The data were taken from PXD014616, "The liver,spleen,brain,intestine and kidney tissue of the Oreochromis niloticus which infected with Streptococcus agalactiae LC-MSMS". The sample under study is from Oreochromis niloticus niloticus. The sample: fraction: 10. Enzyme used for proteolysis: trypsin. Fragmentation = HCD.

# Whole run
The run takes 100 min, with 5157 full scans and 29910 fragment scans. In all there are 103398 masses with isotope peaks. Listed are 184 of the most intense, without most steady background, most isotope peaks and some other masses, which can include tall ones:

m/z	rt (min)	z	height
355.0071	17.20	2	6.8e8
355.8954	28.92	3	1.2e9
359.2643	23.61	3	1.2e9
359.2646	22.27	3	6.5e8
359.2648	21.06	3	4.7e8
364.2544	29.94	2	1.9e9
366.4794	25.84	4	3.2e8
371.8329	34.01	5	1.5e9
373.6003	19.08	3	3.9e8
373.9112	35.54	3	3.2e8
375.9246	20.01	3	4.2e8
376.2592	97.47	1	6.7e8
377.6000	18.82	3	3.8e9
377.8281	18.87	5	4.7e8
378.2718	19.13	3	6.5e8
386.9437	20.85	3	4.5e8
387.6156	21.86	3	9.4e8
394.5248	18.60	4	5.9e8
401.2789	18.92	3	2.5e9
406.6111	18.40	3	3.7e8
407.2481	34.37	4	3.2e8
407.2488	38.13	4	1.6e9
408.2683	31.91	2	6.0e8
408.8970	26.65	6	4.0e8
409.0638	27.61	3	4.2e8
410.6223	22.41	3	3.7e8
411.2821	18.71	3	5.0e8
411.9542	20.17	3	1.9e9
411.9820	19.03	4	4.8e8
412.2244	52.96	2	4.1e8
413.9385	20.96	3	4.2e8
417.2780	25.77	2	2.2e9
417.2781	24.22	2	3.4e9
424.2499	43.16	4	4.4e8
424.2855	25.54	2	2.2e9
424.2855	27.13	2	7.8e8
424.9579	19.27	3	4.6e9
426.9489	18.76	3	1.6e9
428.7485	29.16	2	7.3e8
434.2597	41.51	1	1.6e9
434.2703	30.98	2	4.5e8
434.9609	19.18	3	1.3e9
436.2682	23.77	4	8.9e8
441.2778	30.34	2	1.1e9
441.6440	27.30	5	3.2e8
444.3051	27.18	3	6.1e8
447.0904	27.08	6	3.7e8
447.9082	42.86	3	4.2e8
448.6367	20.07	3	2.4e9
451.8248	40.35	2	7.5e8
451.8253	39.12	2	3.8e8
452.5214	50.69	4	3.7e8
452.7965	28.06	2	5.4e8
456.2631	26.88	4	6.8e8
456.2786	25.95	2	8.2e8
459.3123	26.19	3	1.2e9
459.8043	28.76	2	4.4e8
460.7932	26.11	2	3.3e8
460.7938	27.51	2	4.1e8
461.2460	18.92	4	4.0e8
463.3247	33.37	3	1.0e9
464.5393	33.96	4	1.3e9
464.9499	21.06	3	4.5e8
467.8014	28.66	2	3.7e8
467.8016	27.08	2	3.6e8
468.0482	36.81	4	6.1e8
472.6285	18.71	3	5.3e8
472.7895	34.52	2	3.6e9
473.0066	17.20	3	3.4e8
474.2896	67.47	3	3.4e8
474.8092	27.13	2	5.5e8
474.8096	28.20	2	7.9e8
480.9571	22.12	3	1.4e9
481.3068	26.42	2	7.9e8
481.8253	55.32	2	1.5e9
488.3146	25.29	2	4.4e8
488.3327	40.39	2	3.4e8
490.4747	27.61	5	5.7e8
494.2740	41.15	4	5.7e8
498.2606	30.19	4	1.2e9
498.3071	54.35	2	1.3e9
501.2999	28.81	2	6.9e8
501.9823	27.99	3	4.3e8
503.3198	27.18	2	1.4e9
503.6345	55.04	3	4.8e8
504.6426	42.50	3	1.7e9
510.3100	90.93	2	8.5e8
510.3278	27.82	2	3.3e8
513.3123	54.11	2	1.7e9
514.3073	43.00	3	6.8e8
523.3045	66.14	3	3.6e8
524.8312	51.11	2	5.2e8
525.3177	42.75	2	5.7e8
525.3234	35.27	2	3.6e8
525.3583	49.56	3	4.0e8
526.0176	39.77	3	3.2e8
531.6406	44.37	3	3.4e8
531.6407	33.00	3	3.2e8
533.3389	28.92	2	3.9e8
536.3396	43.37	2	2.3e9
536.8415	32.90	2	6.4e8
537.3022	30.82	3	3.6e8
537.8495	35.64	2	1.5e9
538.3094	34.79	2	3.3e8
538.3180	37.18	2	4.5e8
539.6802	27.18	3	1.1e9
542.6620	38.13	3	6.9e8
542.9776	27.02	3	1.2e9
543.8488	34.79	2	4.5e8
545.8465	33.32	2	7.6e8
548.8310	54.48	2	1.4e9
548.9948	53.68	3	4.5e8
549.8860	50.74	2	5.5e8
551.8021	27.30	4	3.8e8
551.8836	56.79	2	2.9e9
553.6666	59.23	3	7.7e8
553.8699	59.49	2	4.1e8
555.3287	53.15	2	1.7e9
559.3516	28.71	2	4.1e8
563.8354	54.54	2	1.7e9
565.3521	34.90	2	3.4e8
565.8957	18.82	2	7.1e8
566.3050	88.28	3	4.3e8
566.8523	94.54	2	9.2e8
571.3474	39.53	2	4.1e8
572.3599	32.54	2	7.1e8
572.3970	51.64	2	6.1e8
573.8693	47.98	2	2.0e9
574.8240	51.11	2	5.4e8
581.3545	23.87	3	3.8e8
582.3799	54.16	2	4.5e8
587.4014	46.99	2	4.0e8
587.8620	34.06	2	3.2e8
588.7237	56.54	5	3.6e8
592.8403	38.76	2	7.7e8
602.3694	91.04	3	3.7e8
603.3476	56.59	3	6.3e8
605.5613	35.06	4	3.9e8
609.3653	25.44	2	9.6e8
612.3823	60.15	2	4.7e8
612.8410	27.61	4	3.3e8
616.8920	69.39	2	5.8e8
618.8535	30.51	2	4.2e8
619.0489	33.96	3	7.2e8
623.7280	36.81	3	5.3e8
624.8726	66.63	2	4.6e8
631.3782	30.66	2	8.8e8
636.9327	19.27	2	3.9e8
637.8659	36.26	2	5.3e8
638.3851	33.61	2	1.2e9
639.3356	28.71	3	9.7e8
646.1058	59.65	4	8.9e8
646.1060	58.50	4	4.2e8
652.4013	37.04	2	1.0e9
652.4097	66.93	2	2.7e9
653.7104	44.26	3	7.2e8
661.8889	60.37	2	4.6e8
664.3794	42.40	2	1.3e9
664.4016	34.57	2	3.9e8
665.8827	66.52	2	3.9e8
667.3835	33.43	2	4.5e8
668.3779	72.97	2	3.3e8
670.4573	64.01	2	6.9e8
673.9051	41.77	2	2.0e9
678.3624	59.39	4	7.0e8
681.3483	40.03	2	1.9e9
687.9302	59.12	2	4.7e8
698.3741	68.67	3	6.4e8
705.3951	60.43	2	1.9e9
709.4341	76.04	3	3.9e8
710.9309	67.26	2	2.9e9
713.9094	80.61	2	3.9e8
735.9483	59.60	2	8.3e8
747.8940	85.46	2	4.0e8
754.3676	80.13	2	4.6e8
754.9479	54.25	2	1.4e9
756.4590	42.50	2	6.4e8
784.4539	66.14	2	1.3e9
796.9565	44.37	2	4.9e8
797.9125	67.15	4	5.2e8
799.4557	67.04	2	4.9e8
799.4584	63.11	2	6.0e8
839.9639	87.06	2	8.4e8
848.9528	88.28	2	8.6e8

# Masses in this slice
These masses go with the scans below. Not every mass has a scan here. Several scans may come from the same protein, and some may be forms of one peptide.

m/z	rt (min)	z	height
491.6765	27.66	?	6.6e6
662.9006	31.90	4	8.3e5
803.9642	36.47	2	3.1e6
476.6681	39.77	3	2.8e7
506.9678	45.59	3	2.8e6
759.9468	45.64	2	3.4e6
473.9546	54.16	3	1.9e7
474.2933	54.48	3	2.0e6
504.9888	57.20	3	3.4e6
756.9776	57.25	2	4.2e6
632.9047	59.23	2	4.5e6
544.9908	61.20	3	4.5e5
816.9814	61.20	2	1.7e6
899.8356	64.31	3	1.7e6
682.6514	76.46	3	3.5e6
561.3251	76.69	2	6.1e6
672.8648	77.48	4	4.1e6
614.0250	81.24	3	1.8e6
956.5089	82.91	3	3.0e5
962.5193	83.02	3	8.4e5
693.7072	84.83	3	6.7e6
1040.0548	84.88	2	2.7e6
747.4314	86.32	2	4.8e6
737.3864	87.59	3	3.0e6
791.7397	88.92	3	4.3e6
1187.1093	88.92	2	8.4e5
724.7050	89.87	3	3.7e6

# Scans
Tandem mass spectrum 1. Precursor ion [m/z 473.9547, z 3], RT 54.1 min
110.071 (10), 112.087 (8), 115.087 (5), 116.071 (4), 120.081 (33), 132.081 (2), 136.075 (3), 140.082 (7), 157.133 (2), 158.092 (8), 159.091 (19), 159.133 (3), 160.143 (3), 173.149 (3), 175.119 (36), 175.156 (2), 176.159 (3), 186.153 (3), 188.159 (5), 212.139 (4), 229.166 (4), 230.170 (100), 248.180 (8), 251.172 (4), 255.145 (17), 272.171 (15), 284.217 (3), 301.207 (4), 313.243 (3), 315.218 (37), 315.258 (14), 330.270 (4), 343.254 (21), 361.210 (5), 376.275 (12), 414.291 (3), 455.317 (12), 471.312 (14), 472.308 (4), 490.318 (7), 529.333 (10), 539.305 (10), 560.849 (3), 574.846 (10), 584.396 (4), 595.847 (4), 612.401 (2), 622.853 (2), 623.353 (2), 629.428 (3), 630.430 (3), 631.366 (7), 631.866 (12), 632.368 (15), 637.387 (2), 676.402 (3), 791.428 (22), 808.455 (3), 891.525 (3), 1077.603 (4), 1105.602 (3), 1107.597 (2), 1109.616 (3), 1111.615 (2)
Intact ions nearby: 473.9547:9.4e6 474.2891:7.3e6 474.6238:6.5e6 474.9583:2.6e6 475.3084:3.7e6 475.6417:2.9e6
Call: (+229.16)-IWFDK(+229.16)PR (0.99)
Ion assignments:
mz,ion
230.170,tag ion
315.218,y3 2+
175.119,y1
120.081,Imm-F
791.428,b4
343.254,b1
159.091,Imm-W
255.145,y2-NH3
272.171,y2
315.258,a1
455.317,internal K(+229.16)P
574.846,b5 2+
539.305,y6 2+
529.333,b2
158.092,y1-NH3
112.087,Imm-R-NH3
1077.603,y6
891.525,y5
629.428,y3
676.402,b3
612.401,y3-NH3

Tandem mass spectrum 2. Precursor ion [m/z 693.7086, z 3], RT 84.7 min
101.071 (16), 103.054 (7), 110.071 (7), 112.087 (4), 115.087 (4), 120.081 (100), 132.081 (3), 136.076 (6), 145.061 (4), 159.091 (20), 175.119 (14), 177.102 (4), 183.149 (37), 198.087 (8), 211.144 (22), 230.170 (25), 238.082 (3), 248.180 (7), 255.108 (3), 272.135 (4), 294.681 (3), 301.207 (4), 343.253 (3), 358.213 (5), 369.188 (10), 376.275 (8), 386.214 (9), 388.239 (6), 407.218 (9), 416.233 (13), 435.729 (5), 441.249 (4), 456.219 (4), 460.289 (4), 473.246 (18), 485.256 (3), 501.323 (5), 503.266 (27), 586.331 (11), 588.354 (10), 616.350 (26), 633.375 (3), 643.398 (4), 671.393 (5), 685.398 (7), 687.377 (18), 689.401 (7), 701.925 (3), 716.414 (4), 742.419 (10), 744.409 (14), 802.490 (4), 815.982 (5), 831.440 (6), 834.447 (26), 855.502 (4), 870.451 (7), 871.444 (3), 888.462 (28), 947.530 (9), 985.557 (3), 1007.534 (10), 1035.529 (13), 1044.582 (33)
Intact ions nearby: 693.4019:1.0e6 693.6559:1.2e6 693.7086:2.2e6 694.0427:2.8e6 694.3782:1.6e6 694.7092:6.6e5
Call: (+229.16)-ADSLQSGFPLFTLSPNR (0.99)
Ion assignments:
mz,ion
120.081,Imm-F
183.149,internal PL-CO
1044.582,y9
888.462,b7
503.266,b3
834.447,y7
616.350,b4
230.170,tag ion
211.144,internal PL
473.246,y4
687.377,y6
101.071,Imm-Q
175.119,y1
744.409,b5
416.233,b2
1035.529,b8
586.331,y5
369.188,y3-NH3
588.354,a4
1007.534,a8
386.214,y3
947.530,y8
870.451,b7-H2O
831.440,b6
388.239,a2
358.213,internal FPL
456.219,y4-NH3
301.207,b1
716.414,a5
145.061,internal SG
112.087,Imm-R-NH3
272.135,y2-NH3
485.256,b3-H2O

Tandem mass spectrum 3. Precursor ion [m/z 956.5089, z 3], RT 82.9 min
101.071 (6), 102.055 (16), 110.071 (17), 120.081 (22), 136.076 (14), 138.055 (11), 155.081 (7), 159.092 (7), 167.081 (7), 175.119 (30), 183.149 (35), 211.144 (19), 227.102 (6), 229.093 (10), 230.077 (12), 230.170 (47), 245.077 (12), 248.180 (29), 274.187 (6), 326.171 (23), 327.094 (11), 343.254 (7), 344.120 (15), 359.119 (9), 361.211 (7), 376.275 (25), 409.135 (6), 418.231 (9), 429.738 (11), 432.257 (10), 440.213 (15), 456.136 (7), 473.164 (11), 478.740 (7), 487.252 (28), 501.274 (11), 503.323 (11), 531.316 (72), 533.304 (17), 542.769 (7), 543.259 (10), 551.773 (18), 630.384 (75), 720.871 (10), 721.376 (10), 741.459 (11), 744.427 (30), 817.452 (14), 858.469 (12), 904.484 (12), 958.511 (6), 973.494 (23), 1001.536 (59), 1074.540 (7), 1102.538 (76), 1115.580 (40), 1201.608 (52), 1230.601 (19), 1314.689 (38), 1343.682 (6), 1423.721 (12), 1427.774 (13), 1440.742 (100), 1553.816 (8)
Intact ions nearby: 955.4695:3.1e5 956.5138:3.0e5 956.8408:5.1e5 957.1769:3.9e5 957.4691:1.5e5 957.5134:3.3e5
Call: (+229.16)-MGIVNNDEVLLPLDNPSGNITGTVR (0.99)
Ion assignments:
mz,ion
1440.742,y14
1102.538,b8
630.384,b4
531.316,b3
1001.536,y10
1201.608,b9
230.170,tag ion
1115.580,y11
1314.689,b10
183.149,internal LP-CO
744.427,b5
175.119,y1
973.494,b7
326.171,internal PLD
1230.601,y12
211.144,internal LP
533.304,y5
102.055,Imm-E
344.120,internal NND
440.213,internal PLDN
817.452,y8
1427.774,b11
1423.721,y14-NH3
904.484,y9
230.077,internal ND
858.469,b6
245.077,internal DE
501.274,y10 2+
503.323,a3
473.164,internal NNDE
432.257,y4
721.376,y14 2+ iso1
229.093,internal NN
720.871,y14 2+
418.231,b2
359.119,internal NDE
1553.816,y15
361.211,b1
1074.540,a8
1343.682,y13
274.187,y2

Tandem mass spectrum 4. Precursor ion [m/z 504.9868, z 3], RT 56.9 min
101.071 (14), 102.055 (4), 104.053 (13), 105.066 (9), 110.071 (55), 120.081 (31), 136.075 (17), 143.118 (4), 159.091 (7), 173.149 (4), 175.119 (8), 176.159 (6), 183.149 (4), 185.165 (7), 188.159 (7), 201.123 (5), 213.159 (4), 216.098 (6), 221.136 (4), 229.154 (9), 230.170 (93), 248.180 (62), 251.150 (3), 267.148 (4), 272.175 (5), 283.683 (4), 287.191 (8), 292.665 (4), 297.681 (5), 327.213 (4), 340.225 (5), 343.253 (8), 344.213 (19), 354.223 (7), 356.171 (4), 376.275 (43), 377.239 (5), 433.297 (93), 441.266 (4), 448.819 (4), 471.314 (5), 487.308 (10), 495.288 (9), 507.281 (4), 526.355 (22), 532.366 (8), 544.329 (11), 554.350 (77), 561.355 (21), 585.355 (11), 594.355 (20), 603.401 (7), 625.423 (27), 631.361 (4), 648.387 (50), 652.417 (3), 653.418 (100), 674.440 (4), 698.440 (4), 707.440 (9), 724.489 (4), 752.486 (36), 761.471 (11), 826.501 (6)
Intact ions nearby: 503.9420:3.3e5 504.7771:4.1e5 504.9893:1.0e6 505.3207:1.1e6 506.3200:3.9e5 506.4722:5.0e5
Call: (+229.16)-GGPLVVISQGK(+229.16) (0.99)
Ion assignments:
mz,ion
653.418,b5
433.297,y2
230.170,tag ion
554.350,b4
648.387,y4
376.275,y1
752.486,b6
625.423,a5
526.355,a4
561.355,y3
344.213,b2
101.071,Imm-Q
761.471,y5
544.329,y3-NH3
287.191,b1
185.165,internal LV-CO
216.098,internal SQ
201.123,internal IS
213.159,internal LV
441.266,b3
631.361,y4-NH3
724.489,a6

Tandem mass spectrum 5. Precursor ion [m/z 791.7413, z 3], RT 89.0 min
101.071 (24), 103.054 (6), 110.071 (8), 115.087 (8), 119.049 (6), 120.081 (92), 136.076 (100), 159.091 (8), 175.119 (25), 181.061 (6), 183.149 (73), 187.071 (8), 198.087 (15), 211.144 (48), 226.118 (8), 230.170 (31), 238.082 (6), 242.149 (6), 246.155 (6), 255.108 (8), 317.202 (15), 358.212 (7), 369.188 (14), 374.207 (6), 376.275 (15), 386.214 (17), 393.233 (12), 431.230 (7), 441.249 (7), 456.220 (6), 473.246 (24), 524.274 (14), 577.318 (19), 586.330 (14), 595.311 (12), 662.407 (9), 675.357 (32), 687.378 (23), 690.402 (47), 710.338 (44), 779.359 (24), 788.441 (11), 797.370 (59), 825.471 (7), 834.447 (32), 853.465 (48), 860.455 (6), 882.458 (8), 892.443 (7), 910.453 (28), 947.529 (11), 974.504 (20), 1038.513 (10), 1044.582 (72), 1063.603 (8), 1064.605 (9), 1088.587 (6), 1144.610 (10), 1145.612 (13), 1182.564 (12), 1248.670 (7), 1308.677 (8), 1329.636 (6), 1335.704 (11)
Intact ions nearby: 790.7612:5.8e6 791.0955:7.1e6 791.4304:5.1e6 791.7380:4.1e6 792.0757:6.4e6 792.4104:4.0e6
Against scan 2, this peptide measures about 294.10 Da heavier. Shared peaks include scan 2's y1, y3, y4, y5, y6, y7, y8 and y9. Shifted by that mass: scan 2's b1 to 595.311 (b3 here), b2 to 710.338 (b4 here), b3 to 797.370 (b5 here), b4 to 910.453 (b6 here), b5 to 1038.513 (b7 here).
Call: (+229.16)-YMADSLQSGFPLFTLSPNR (0.99)
Ion assignments:
mz,ion
136.076,Imm-Y
120.081,Imm-F
183.149,internal PL-CO
1044.582,y9
797.370,b5
211.144,internal PL
710.338,b4
834.447,y7
230.170,tag ion
910.453,b6
175.119,y1
779.359,b5-H2O
473.246,y4
101.071,Imm-Q
687.378,y6
386.214,y3
586.330,y5
524.274,b2
369.188,y3-NH3
1182.564,b9
393.233,b1
595.311,b3
1335.704,y12
947.529,y8
1038.513,b7
882.458,a6
187.071,internal AD
358.212,internal FPL
892.443,b6-H2O
1248.670,y11
1329.636,b10
456.220,y4-NH3
242.149,internal LQ

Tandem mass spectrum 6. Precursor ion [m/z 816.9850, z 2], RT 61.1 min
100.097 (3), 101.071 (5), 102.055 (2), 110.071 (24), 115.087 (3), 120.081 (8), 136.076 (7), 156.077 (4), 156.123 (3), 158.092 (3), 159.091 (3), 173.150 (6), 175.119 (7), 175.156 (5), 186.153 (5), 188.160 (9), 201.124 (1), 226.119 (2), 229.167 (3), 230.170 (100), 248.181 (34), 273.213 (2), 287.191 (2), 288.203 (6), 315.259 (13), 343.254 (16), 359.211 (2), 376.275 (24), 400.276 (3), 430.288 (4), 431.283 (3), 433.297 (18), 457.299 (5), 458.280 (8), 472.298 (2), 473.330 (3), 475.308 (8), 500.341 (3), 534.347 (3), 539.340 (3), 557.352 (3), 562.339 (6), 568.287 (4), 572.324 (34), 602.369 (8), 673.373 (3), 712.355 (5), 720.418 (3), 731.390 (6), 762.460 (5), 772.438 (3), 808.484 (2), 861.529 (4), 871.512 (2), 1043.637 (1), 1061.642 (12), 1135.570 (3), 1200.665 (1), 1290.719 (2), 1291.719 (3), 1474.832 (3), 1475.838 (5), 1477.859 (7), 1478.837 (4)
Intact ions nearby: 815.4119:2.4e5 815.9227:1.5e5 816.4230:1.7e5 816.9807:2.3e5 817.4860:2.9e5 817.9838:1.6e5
Call: (+229.16)-LGGN(+0.98)TVVSLEGK(+229.16) (0.99)
Ion assignments:
mz,ion
230.170,tag ion
572.324,b4
376.275,y1
433.297,y2
343.254,b1
315.259,a1
1061.642,y8
562.339,y3
457.299,b3
762.460,y5
861.529,y6
400.276,b2
673.373,b5
772.438,b6
808.484,prec-NH3 2+
102.055,Imm-E
871.512,b7
1290.719,y11
1043.637,y8-H2O
1200.665,b10

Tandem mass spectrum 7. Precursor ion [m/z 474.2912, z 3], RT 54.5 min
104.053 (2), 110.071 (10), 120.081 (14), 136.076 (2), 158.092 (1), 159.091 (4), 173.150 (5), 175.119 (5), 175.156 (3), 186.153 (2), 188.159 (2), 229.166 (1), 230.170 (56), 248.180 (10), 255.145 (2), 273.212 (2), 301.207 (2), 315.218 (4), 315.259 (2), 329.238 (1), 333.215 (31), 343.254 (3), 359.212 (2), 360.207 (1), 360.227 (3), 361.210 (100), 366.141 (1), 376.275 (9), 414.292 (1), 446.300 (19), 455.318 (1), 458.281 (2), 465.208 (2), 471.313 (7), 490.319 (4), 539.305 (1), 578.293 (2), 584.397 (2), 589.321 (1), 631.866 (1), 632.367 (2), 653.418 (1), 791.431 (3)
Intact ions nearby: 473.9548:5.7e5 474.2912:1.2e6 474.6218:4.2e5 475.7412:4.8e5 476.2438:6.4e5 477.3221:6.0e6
Call: (+229.16)-IWFDK(+229.16)PR at M+1 (0.30); or (+229.16)-LAGIGSQTSK(+229.16) at M+1 (0.20); or another sequence or form (0.50)
Ion assignments for the leading candidate:
mz,ion
230.170,tag ion
120.081,Imm-F
175.119,y1
315.218,y3 2+
159.091,Imm-W
343.254,b1
791.431,b4
315.259,a1
255.145,y2-NH3
158.092,y1-NH3
539.305,y6 2+

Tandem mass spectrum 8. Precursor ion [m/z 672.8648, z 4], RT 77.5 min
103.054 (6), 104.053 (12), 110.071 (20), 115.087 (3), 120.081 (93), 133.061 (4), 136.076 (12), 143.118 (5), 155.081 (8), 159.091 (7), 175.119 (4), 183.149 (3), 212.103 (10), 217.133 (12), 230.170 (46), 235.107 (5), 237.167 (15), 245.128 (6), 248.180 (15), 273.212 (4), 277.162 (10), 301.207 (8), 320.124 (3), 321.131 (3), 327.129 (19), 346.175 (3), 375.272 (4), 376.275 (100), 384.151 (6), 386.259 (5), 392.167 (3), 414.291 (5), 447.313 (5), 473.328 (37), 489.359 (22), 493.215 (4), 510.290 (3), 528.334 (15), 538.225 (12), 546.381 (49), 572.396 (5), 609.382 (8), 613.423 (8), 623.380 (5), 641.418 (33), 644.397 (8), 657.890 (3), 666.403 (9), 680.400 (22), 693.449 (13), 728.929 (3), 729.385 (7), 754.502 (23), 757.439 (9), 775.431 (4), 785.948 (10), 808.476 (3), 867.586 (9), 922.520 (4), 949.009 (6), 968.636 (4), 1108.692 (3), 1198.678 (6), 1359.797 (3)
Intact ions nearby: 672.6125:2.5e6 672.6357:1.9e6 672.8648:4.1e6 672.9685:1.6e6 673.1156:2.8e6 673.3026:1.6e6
Call: unknown

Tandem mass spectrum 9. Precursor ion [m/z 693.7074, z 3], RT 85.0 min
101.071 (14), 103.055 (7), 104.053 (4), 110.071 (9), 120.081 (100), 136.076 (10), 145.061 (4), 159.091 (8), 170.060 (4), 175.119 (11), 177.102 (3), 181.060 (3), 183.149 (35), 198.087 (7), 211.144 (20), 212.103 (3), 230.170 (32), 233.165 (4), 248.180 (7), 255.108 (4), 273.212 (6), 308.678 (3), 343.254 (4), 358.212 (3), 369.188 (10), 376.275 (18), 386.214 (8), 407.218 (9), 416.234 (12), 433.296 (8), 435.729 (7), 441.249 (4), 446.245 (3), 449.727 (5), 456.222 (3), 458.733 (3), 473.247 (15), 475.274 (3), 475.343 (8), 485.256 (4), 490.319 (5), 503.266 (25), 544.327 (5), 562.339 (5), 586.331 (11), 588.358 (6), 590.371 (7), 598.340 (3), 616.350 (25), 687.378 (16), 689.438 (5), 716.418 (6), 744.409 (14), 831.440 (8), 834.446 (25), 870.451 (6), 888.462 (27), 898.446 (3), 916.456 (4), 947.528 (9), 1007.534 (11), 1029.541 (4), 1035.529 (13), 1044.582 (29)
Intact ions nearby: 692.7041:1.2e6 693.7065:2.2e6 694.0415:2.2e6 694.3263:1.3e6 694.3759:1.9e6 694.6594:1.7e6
The same precursor as scan 2 and at about the same time. Shared peaks include that scan's y1, y3, y4, y5, y6, y7, y8 and y9.
Call: (+229.16)-ADSLQSGFPLFTLSPNR (0.99)
Ion assignments:
mz,ion
120.081,Imm-F
183.149,internal PL-CO
230.170,tag ion
1044.582,y9
888.462,b7
834.446,y7
616.350,b4
503.266,b3
211.144,internal PL
687.378,y6
473.247,y4
744.409,b5
101.071,Imm-Q
1035.529,b8
416.234,b2
1007.534,a8
586.331,y5
175.119,y1
369.188,y3-NH3
947.528,y8
386.214,y3
831.440,b6
588.358,a4
870.451,b7-H2O
716.418,a5
273.212,a1
145.061,internal SG
485.256,b3-H2O
456.222,y4-NH3
358.212,internal FPL
212.103,internal PN
598.340,b4-H2O
475.274,a3

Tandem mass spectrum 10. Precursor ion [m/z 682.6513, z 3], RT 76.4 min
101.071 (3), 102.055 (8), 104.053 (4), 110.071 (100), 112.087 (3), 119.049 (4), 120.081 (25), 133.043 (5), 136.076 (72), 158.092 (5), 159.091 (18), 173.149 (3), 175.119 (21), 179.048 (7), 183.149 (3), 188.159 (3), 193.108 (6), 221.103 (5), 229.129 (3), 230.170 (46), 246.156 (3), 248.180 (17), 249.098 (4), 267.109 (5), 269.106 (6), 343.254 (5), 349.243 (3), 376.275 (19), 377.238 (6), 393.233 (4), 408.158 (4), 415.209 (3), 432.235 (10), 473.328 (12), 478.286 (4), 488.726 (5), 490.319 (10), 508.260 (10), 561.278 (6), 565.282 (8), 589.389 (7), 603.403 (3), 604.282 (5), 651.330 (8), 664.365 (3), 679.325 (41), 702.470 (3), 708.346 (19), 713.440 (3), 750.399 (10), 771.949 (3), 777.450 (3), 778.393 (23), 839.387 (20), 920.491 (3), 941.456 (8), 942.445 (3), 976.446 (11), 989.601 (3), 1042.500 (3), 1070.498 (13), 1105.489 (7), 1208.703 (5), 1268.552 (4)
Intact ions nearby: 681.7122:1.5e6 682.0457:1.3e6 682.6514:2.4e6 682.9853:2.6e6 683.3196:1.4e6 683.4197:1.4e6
Call: (+229.16)-YDGNVYEHMFEWAR (0.99)
Ion assignments:
mz,ion
110.071,Imm-H
136.076,Imm-Y
230.170,tag ion
679.325,b4
120.081,Imm-F
778.393,b5
175.119,y1
839.387,y6
708.346,y5
159.091,Imm-W
1070.498,b7
976.446,y7
432.235,y3
750.399,a5
508.260,b2
651.330,a4
941.456,b6
565.282,b3
102.055,Imm-E
1105.489,y8
561.278,y4
269.106,internal HM
604.282,b8 2+
267.109,internal EH
488.726,y7 2+
158.092,y1-NH3
104.053,Imm-M
249.098,internal EH-H2O
393.233,b1
408.158,internal MFE
1268.552,y9
246.156,y2
112.087,Imm-R-NH3
1042.500,a7
415.209,y3-NH3
229.129,y2-NH3

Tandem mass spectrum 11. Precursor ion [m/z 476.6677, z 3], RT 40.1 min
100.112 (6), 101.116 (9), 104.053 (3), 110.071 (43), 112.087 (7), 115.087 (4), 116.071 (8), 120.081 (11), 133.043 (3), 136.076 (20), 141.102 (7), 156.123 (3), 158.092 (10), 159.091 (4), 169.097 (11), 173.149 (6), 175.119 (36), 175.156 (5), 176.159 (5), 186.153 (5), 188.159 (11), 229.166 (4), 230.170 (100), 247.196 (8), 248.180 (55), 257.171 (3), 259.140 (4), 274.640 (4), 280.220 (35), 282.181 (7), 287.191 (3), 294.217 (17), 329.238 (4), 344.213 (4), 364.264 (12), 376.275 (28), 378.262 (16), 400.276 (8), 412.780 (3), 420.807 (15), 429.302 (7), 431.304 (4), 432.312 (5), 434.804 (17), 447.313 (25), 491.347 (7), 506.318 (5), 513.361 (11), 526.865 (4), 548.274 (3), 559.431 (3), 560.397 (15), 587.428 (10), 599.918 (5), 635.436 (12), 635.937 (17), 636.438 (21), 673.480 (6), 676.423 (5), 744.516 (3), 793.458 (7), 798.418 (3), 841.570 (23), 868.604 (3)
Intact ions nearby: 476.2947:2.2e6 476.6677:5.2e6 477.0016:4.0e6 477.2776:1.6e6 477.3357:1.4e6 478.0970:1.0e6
Call: (+229.16)-K(+229.16)PALIAK(+229.16) (0.55); or (+229.16)-K(+229.16)PAIIAK(+229.16) (0.40)
Ion assignments for the leading candidate:
mz,ion
230.170,tag ion
376.275,y1
447.313,y2
841.570,y6
434.804,b4 2+
294.217,b1 2+
378.262,b3 2+
560.397,y3
587.428,b1
491.347,b5 2+
282.181,internal PAL
429.302,y2-H2O
673.480,y4
526.865,b6 2+
744.516,y5
559.431,a1
412.780,y6-NH3 2+
868.604,b4

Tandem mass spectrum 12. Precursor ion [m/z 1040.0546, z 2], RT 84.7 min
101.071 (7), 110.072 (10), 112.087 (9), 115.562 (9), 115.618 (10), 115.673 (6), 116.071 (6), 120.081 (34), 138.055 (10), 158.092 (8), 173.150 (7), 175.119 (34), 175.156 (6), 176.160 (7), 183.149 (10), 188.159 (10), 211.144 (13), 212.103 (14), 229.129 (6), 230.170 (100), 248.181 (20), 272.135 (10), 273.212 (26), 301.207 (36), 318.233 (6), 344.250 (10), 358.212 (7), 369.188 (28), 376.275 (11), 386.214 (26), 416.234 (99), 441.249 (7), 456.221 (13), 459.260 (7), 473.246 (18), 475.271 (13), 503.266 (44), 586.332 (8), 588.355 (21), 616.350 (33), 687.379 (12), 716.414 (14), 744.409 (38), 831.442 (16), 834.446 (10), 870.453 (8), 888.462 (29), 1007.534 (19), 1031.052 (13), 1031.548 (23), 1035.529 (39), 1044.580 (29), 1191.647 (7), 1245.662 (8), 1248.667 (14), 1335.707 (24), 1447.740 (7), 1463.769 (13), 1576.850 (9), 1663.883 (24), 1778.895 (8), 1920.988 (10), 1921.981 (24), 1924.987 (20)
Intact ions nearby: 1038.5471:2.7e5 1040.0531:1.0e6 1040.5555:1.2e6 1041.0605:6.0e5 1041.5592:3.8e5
The same neutral mass as scan 9, in a different charge state and at about the same time. Recurring here: scan 9's b8, y1, y3, y4, y5, y6, y7 and y9.
Call: (+229.16)-ADSLQSGFPLFTLSPNR (0.99)
Ion assignments:
mz,ion
230.170,tag ion
416.234,b2
503.266,b3
1035.529,b8
744.409,b5
301.207,b1
120.081,Imm-F
175.119,y1
616.350,b4
1044.580,y9
888.462,b7
369.188,y3-NH3
273.212,a1
386.214,y3
1335.707,y12
1663.883,y15
1031.548,prec-NH3 2+
588.355,a4
1007.534,a8
473.246,y4
831.442,b6
212.103,internal PN
1248.667,y11
716.414,a5
211.144,internal PL
1031.052,prec-H2O 2+
1463.769,y13
456.221,y4-NH3
475.271,a3
687.379,y6
183.149,internal PL-CO
834.446,y7
272.135,y2-NH3
112.087,Imm-R-NH3
1576.850,y14
586.332,y5
870.453,b7-H2O
1245.662,b10
1778.895,y16
158.092,y1-NH3
1191.647,y10
459.260,internal PLFT
358.212,internal FPL
101.071,Imm-Q

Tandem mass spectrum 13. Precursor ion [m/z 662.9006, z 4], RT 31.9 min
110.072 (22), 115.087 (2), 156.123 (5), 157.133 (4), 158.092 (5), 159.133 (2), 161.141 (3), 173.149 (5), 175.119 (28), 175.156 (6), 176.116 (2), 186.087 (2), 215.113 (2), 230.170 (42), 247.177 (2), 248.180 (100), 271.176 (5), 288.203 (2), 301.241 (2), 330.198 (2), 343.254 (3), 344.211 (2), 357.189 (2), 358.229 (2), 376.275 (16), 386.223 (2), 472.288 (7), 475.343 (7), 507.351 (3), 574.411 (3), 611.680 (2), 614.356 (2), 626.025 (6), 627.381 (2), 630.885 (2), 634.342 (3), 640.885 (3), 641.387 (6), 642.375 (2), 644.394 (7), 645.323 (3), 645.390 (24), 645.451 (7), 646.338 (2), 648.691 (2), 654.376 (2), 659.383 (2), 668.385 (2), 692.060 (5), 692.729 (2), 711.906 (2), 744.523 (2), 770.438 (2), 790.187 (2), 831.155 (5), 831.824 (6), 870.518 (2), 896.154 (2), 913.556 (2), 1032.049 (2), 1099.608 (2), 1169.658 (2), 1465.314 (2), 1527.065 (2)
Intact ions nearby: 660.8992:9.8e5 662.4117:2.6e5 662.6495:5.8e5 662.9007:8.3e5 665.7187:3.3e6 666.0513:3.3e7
Call: not identified

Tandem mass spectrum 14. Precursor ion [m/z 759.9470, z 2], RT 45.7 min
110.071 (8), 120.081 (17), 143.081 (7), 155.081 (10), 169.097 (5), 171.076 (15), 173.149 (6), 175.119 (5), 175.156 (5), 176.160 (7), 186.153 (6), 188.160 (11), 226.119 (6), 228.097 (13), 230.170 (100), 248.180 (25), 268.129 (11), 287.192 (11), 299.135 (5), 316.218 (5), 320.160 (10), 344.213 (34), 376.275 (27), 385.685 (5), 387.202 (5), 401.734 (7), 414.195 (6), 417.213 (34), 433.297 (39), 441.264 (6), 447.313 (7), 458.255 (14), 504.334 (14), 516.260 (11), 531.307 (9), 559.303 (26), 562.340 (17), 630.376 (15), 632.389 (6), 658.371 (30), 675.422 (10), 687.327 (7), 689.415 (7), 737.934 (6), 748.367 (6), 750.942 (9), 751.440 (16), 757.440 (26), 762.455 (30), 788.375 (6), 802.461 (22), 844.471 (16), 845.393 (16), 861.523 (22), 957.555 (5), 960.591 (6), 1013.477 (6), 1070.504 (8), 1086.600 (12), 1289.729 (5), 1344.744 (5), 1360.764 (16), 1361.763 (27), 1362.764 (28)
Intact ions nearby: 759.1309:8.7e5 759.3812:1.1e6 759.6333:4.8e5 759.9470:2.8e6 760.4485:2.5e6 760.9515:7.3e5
Against scan 6, this peptide measures about 114.08 Da lighter. Shared peaks include that scan's y1, y2, y3, y5 and y6. Moved by the same mass: scan 6's b4 to 458.255 (b3 here), b5 to 559.303 (b4 here), b6 to 658.371 (b5 here), b7 to 757.440 (b6 here), b10 to 1086.600 (b9 here).
Call: (+229.16)-GGNTVVSLEGK(+229.16) (0.99)
Ion assignments:
mz,ion
230.170,tag ion
433.297,y2
344.213,b2
658.371,b5
762.455,y5
376.275,y1
757.440,b6
559.303,b4
861.523,y6
562.340,y3
751.440,prec-NH3 2+
844.471,b7
630.376,a5
458.255,b3
1086.600,b9
287.192,b1
675.422,y4
750.942,prec-H2O 2+
531.307,a4
960.591,y7
316.218,a2
957.555,b8

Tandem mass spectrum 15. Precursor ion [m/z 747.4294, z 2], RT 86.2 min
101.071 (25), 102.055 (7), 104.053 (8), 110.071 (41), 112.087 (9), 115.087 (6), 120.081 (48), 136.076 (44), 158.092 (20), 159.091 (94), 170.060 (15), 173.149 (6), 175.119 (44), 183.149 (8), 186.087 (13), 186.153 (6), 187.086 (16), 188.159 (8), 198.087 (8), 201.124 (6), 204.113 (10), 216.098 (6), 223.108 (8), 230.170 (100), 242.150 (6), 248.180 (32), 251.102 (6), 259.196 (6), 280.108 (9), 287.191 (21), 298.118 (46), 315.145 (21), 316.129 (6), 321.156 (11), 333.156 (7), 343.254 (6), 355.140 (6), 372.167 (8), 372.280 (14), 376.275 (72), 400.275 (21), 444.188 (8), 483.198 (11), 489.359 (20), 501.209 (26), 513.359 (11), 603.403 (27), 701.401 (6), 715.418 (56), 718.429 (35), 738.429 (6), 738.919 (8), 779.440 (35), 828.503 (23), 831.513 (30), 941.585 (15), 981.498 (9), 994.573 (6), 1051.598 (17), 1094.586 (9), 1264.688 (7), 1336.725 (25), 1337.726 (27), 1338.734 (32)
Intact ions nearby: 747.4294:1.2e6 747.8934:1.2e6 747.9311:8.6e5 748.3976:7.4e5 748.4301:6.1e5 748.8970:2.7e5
Call: (+229.16)-GLLSDLLQSYR (0.99)
Ion assignments:
mz,ion
230.170,tag ion
715.418,b5
175.119,y1
136.076,Imm-Y
779.440,y6
101.071,Imm-Q
828.503,b6
400.275,b2
287.191,b1
158.092,y1-NH3
941.585,b7
372.280,a2
321.156,y2-NH3
513.359,b3
1094.586,y9
981.498,y8
112.087,Imm-R-NH3
738.919,prec-NH3 2+
738.429,prec-H2O 2+
259.196,a1

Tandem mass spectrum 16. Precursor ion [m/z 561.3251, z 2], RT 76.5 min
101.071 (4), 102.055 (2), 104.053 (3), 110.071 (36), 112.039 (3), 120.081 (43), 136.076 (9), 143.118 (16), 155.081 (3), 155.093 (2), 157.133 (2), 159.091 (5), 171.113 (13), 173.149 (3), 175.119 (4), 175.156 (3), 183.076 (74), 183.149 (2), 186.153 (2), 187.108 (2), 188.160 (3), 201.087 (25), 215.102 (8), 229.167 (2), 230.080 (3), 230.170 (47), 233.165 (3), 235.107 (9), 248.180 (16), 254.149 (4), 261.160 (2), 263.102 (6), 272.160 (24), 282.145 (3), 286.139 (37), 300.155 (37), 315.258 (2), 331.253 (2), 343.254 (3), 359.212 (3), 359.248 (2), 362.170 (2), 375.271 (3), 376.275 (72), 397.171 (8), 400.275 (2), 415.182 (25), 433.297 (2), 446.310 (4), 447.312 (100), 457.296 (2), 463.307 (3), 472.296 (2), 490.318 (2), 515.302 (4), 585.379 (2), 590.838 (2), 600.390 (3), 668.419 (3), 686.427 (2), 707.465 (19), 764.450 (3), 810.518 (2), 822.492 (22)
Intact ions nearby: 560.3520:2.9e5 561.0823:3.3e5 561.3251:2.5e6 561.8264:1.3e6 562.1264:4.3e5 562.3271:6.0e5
Call: (+42.01)-SAVDFLAK(+229.16) (0.55); or another sequence or form (0.45)
Ion assignments:
mz,ion
447.312,y2
183.076,b2-H2O
376.275,y1
230.170,tag ion
120.081,Imm-F
300.155,b3
286.139,internal AVD
201.087,b2
415.182,b4
272.160,a3
822.492,y5
707.465,y4
143.118,internal AV-CO
171.113,internal AV
235.107,internal DF-CO
397.171,b4-H2O
215.102,internal VD
263.102,internal DF
233.165,internal FL-CO
282.145,b3-H2O
359.248,y1-NH3
187.108,internal VD-CO
362.170,internal VDF
102.055,a1
261.160,internal FL

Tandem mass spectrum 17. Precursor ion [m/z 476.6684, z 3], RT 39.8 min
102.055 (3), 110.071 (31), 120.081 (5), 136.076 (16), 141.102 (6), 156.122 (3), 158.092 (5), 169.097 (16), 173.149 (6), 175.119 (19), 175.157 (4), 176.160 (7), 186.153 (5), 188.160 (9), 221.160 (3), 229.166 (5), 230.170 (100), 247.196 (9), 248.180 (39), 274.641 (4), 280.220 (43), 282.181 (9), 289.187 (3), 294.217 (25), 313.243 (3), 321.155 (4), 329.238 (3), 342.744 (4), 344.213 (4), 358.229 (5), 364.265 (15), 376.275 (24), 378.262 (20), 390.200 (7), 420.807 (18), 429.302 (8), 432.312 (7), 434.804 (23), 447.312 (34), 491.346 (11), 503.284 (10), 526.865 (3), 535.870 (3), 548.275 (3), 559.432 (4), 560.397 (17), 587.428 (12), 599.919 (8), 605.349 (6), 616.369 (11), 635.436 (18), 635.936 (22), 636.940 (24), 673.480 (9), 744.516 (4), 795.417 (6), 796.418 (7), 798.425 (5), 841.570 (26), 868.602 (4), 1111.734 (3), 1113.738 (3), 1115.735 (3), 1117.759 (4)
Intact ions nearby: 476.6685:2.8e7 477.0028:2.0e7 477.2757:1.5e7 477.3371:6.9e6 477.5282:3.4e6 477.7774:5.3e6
Call: (+229.16)-K(+229.16)PALIAK(+229.16) (0.55); or (+229.16)-K(+229.16)PAIIAK(+229.16) (0.40)
Ion assignments for the leading candidate:
mz,ion
230.170,tag ion
447.312,y2
841.570,y6
294.217,b1 2+
376.275,y1
434.804,b4 2+
378.262,b3 2+
560.397,y3
587.428,b1
491.346,b5 2+
282.181,internal PAL
673.480,y4
429.302,y2-H2O
744.516,y5
868.602,b4
559.432,a1
342.744,b2 2+
526.865,b6 2+

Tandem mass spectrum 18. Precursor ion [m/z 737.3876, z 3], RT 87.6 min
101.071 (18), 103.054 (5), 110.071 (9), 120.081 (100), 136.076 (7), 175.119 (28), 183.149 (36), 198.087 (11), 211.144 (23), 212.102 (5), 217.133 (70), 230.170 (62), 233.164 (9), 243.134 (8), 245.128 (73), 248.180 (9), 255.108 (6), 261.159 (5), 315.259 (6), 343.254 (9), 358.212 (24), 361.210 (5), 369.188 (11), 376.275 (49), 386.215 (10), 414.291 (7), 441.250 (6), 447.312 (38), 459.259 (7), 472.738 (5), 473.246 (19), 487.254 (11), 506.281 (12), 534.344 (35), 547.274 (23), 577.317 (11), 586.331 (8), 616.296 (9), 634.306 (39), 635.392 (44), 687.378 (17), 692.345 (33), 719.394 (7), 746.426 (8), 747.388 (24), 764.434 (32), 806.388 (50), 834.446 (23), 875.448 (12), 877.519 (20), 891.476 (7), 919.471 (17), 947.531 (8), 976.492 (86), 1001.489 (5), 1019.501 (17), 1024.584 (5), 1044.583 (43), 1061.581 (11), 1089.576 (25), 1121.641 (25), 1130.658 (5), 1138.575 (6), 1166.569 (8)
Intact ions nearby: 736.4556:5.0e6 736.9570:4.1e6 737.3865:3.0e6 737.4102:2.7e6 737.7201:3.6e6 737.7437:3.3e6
Relative to scan 2, this peptide measures about 131.04 Da heavier. Recurring here: scan 2's y1, y3, y4, y5, y6, y7, y8 and y9. Moved by the same mass: scan 2's b2 to 547.274 (b3 here), b3 to 634.306 (b4 here), b4 to 747.388 (b5 here), b5 to 875.448 (b6 here), b7 to 1019.501 (b8 here).
Call: (+229.16)-MADSLQSGFPLFTLSPNR (0.99)
Ion assignments:
mz,ion
120.081,Imm-F
230.170,tag ion
1044.583,y9
634.306,b4
175.119,y1
747.388,b5
358.212,internal FPL
834.446,y7
547.274,b3
473.246,y4
101.071,Imm-Q
687.378,y6
1019.501,b8
875.448,b6
369.188,y3-NH3
386.215,y3
616.296,b4-H2O
586.331,y5
947.531,y8
1166.569,b9
459.259,internal PLFT
719.394,a5
1138.575,a9
1001.489,b8-H2O
361.210,b1

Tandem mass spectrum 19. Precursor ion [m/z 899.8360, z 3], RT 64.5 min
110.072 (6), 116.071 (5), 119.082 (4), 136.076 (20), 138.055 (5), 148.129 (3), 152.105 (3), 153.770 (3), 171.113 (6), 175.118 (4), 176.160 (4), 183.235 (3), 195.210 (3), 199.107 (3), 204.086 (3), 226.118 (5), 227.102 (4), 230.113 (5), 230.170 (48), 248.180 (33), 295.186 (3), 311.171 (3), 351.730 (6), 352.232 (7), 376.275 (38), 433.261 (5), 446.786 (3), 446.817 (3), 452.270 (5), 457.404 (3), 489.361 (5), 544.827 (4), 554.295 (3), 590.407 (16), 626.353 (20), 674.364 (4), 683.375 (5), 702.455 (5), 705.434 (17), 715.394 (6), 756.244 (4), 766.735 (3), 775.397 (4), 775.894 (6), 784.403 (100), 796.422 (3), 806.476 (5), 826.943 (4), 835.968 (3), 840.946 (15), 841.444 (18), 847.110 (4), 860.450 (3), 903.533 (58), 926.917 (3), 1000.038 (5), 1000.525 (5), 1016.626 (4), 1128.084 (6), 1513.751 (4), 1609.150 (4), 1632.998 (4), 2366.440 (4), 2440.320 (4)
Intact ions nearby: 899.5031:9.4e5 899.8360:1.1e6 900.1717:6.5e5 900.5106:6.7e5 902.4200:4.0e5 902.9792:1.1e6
Call: (+229.16)-K(+229.16)DYLTGDNSDIIPTDTIK(+229.16) at M+1 (0.99)
Ion assignments:
mz,ion
784.403,b10 2+
903.533,y6
230.170,tag ion
376.275,y1
136.076,Imm-Y
626.353,b7 2+
841.444,b11 2+ iso1
705.434,y4
590.407,y3
840.946,b11 2+
352.232,b2 2+ iso1
171.113,internal PT-CO
351.730,b2 2+
775.894,b10-NH3 2+
683.375,b8 2+
702.455,b2
489.361,y2
806.476,y5
452.270,y6 2+
433.261,b3 2+
775.397,b10-H2O 2+
1016.626,y7
674.364,b8-H2O 2+
199.107,internal PT

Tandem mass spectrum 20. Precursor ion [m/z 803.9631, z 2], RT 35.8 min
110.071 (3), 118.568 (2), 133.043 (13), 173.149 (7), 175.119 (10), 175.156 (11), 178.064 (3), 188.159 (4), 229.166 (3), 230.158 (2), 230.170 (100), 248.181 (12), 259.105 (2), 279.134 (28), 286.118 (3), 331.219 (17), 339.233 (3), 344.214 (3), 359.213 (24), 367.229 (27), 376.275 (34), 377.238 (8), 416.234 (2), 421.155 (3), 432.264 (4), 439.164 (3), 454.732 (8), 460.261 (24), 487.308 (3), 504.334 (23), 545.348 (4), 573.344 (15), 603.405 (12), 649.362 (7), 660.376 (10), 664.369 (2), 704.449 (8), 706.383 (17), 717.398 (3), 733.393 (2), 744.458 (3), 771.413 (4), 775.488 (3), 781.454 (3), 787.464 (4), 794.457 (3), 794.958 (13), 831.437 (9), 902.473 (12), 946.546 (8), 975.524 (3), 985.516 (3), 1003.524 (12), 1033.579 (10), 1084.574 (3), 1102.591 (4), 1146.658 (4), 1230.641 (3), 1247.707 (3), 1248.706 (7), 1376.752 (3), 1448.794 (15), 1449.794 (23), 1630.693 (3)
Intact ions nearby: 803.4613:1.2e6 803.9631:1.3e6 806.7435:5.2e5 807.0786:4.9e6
Call: (+229.16)-ETLSGNATVQK(+229.16) at M+1 (0.99)
Ion assignments:
mz,ion
230.170,tag ion
376.275,y1
359.213,b1
460.261,b2
504.334,y2
331.219,a1
573.344,b3
794.958,prec-NH3 2+
603.405,y3
1003.524,b8
902.473,b7
660.376,b4
1033.579,y8
831.437,b6
946.546,y7
704.449,y4
1248.706,y10 iso1
432.264,a2
1102.591,b9
1146.658,y9
545.348,a3
1230.641,b10
717.398,b5
1084.574,b9-H2O
794.457,prec-H2O 2+
775.488,y5
975.524,a8
985.516,b8-H2O
487.308,y2-NH3
1247.707,y10
259.105,internal SGN

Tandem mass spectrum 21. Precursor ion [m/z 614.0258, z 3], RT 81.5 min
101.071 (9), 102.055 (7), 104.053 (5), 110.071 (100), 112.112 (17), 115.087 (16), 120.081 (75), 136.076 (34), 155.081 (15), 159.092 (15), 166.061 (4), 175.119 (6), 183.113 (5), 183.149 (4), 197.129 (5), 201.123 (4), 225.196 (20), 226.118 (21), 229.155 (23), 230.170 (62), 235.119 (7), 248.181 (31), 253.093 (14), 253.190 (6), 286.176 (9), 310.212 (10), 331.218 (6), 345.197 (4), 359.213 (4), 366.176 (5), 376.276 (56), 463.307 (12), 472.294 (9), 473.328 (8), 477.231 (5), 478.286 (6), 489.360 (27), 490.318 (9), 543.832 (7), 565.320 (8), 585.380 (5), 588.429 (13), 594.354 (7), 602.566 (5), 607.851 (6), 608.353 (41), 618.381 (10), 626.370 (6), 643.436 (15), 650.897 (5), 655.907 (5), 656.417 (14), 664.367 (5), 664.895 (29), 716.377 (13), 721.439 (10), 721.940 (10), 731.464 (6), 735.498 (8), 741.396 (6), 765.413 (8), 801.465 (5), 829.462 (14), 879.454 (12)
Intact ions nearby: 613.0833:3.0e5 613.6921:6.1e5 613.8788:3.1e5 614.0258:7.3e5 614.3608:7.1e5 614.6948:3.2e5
Call: unknown

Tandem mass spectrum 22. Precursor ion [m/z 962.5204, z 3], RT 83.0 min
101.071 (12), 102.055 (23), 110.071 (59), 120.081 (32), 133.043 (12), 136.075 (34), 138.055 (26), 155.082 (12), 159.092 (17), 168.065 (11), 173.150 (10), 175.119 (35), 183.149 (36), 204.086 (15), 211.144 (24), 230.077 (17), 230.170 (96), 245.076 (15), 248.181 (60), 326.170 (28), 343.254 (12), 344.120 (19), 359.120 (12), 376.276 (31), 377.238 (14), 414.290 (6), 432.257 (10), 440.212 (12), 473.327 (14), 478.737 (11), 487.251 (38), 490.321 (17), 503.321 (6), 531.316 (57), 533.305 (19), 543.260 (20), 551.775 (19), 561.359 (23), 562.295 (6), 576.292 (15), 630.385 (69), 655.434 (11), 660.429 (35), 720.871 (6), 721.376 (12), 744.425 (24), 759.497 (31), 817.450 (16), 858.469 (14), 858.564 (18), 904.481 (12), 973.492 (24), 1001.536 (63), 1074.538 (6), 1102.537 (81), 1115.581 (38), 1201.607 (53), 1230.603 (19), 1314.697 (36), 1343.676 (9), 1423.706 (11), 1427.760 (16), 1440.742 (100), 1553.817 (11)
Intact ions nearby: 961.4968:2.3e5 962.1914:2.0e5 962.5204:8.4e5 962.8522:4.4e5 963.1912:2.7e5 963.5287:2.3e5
Call: (+229.16)-MGIVNNDEVLLP(+15.99)LDNPSGNITGTVR at M+2 (0.90)
Ion assignments:
mz,ion
230.170,tag ion
1102.537,b8
630.385,b4
1001.536,y10
531.316,b3
1201.607,b9
1115.581,y11
1314.697,b10
175.119,y1
744.425,b5
973.492,b7
102.055,Imm-E
344.120,internal NND
533.305,y5
1230.603,y12
817.450,y8
1427.760,b11
858.469,b6
904.481,y9
440.212,internal LDNP
359.120,internal NDE
432.257,y4
1343.676,y13
503.321,a3
1074.538,a8

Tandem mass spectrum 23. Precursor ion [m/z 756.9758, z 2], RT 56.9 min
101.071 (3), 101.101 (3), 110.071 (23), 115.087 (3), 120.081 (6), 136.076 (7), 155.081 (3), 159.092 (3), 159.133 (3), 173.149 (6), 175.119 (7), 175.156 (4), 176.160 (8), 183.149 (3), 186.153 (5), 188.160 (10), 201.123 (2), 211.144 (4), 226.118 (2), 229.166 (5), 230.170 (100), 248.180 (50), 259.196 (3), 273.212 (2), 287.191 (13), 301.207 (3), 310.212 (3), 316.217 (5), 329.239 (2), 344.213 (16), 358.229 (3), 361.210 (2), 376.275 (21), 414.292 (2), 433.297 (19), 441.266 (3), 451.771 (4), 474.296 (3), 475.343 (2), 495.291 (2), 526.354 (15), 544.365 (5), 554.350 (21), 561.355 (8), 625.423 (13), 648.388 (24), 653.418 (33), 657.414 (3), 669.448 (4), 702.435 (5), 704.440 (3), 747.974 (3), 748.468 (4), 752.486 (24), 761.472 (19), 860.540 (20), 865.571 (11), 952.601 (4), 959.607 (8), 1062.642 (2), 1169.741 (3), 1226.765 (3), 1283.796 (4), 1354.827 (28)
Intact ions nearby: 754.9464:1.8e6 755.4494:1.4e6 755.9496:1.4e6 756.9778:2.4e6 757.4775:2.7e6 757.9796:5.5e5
The same neutral mass as scan 4, at another charge and at about the same time. Recurring here: that scan's b4, b5, b6, y1, y2, y3, y4 and y5.
Call: (+229.16)-GGPLVVISQGK(+229.16) (0.99)
Ion assignments:
mz,ion
230.170,tag ion
653.418,b5
752.486,b6
648.388,y4
376.275,y1
554.350,b4
860.540,y6
433.297,y2
761.472,y5
344.213,b2
526.354,a4
625.423,a5
287.191,b1
865.571,b7
561.355,y3
959.607,y7
316.217,a2
952.601,b8
211.144,internal PL
748.468,prec-NH3 2+
183.149,internal PL-CO
101.071,Imm-Q
259.196,a1
310.212,internal PLV
441.266,b3
1226.765,y10
155.081,internal GP
747.974,prec-H2O 2+
1169.741,y9
1062.642,b9-H2O
201.123,internal IS

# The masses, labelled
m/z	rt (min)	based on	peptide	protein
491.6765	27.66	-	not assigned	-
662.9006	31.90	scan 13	not assigned	-
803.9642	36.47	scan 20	(+229.16)-ETLSGNATVQK(+229.16) at M+1	AFAP1L2
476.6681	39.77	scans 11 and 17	(+229.16)-K(+229.16)PALIAK(+229.16) (I or L uncertain)	EEF1D
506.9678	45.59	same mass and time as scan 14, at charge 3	(+229.16)-GGNTVVSLEGK(+229.16)	CFL2
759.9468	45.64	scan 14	(+229.16)-GGNTVVSLEGK(+229.16)	CFL2
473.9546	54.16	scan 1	(+229.16)-IWFDK(+229.16)PR	EEF1D
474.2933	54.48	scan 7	(+229.16)-IWFDK(+229.16)PR at M+1 (only a guess)	EEF1D, if the peptide is right
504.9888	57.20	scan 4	(+229.16)-GGPLVVISQGK(+229.16)	dpysl2b
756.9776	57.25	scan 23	(+229.16)-GGPLVVISQGK(+229.16)	dpysl2b
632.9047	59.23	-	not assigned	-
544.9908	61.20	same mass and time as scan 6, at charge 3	(+229.16)-LGGN(+0.98)TVVSLEGK(+229.16)	CFL2
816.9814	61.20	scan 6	(+229.16)-LGGN(+0.98)TVVSLEGK(+229.16)	CFL2
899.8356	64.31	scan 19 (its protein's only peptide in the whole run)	(+229.16)-K(+229.16)DYLTGDNSDIIPTDTIK(+229.16) at M+1	uox (rests on one peptide)
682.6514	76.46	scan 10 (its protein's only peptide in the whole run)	(+229.16)-YDGNVYEHMFEWAR	ACOX1 (rests on one peptide)
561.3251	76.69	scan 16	(+42.01)-SAVDFLAK(+229.16) (uncertain)	EEF1D, if the peptide is right
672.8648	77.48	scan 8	not assigned	-
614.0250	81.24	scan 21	not assigned	-
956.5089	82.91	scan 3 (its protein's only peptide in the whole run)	(+229.16)-MGIVNNDEVLLPLDNPSGNITGTVR	uox (rests on one peptide)
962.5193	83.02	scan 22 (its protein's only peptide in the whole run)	(+229.16)-MGIVNNDEVLLP(+15.99)LDNPSGNITGTVR at M+2	uox (rests on one peptide)
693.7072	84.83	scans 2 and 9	(+229.16)-ADSLQSGFPLFTLSPNR	Uncharacterized LOC100691815 (A0A669BZ86)
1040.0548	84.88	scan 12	(+229.16)-ADSLQSGFPLFTLSPNR	Uncharacterized LOC100691815 (A0A669BZ86)
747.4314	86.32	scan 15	(+229.16)-GLLSDLLQSYR	AFAP1L2
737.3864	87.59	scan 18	(+229.16)-MADSLQSGFPLFTLSPNR	Uncharacterized LOC100691815 (A0A669BZ86)
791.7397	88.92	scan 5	(+229.16)-YMADSLQSGFPLFTLSPNR	Uncharacterized LOC100691815 (A0A669BZ86)
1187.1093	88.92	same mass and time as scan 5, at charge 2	(+229.16)-YMADSLQSGFPLFTLSPNR	Uncharacterized LOC100691815 (A0A669BZ86)
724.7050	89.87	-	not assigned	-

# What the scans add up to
- Scans 1, 11 and 17: 2 peptides of Eukaryotic translation elongation factor 1 delta b (guanine nucleotide exchange protein) (EEF1D, I3JY91). These scans cover residues 436-442 and 631-637 of its 726 residues. Scans 7 and 16 may belong here too.
- Scans 2, 5, 9, 12 and 18: 3 peptides of Uncharacterized LOC100691815 (LOC100691815, A0A669BZ86). These scans cover residues 131-149 of its 330 residues.
- Scans 3, 19 and 22: 2 peptides of Uricase (uox, I3JKE7). These scans cover residues 50-67 and 268-292 of its 299 residues.
- Scans 6 and 14: 2 peptides of Cofilin 1 (CFL2, A0A669DCD8). These scans cover residues 153-164 of its 166 residues.
- Scans 15 and 20: 2 peptides of Actin filament-associated protein 1-like 2 (AFAP1L2, A0A669BRR5). These scans cover residues 211-232 of its 1082 residues.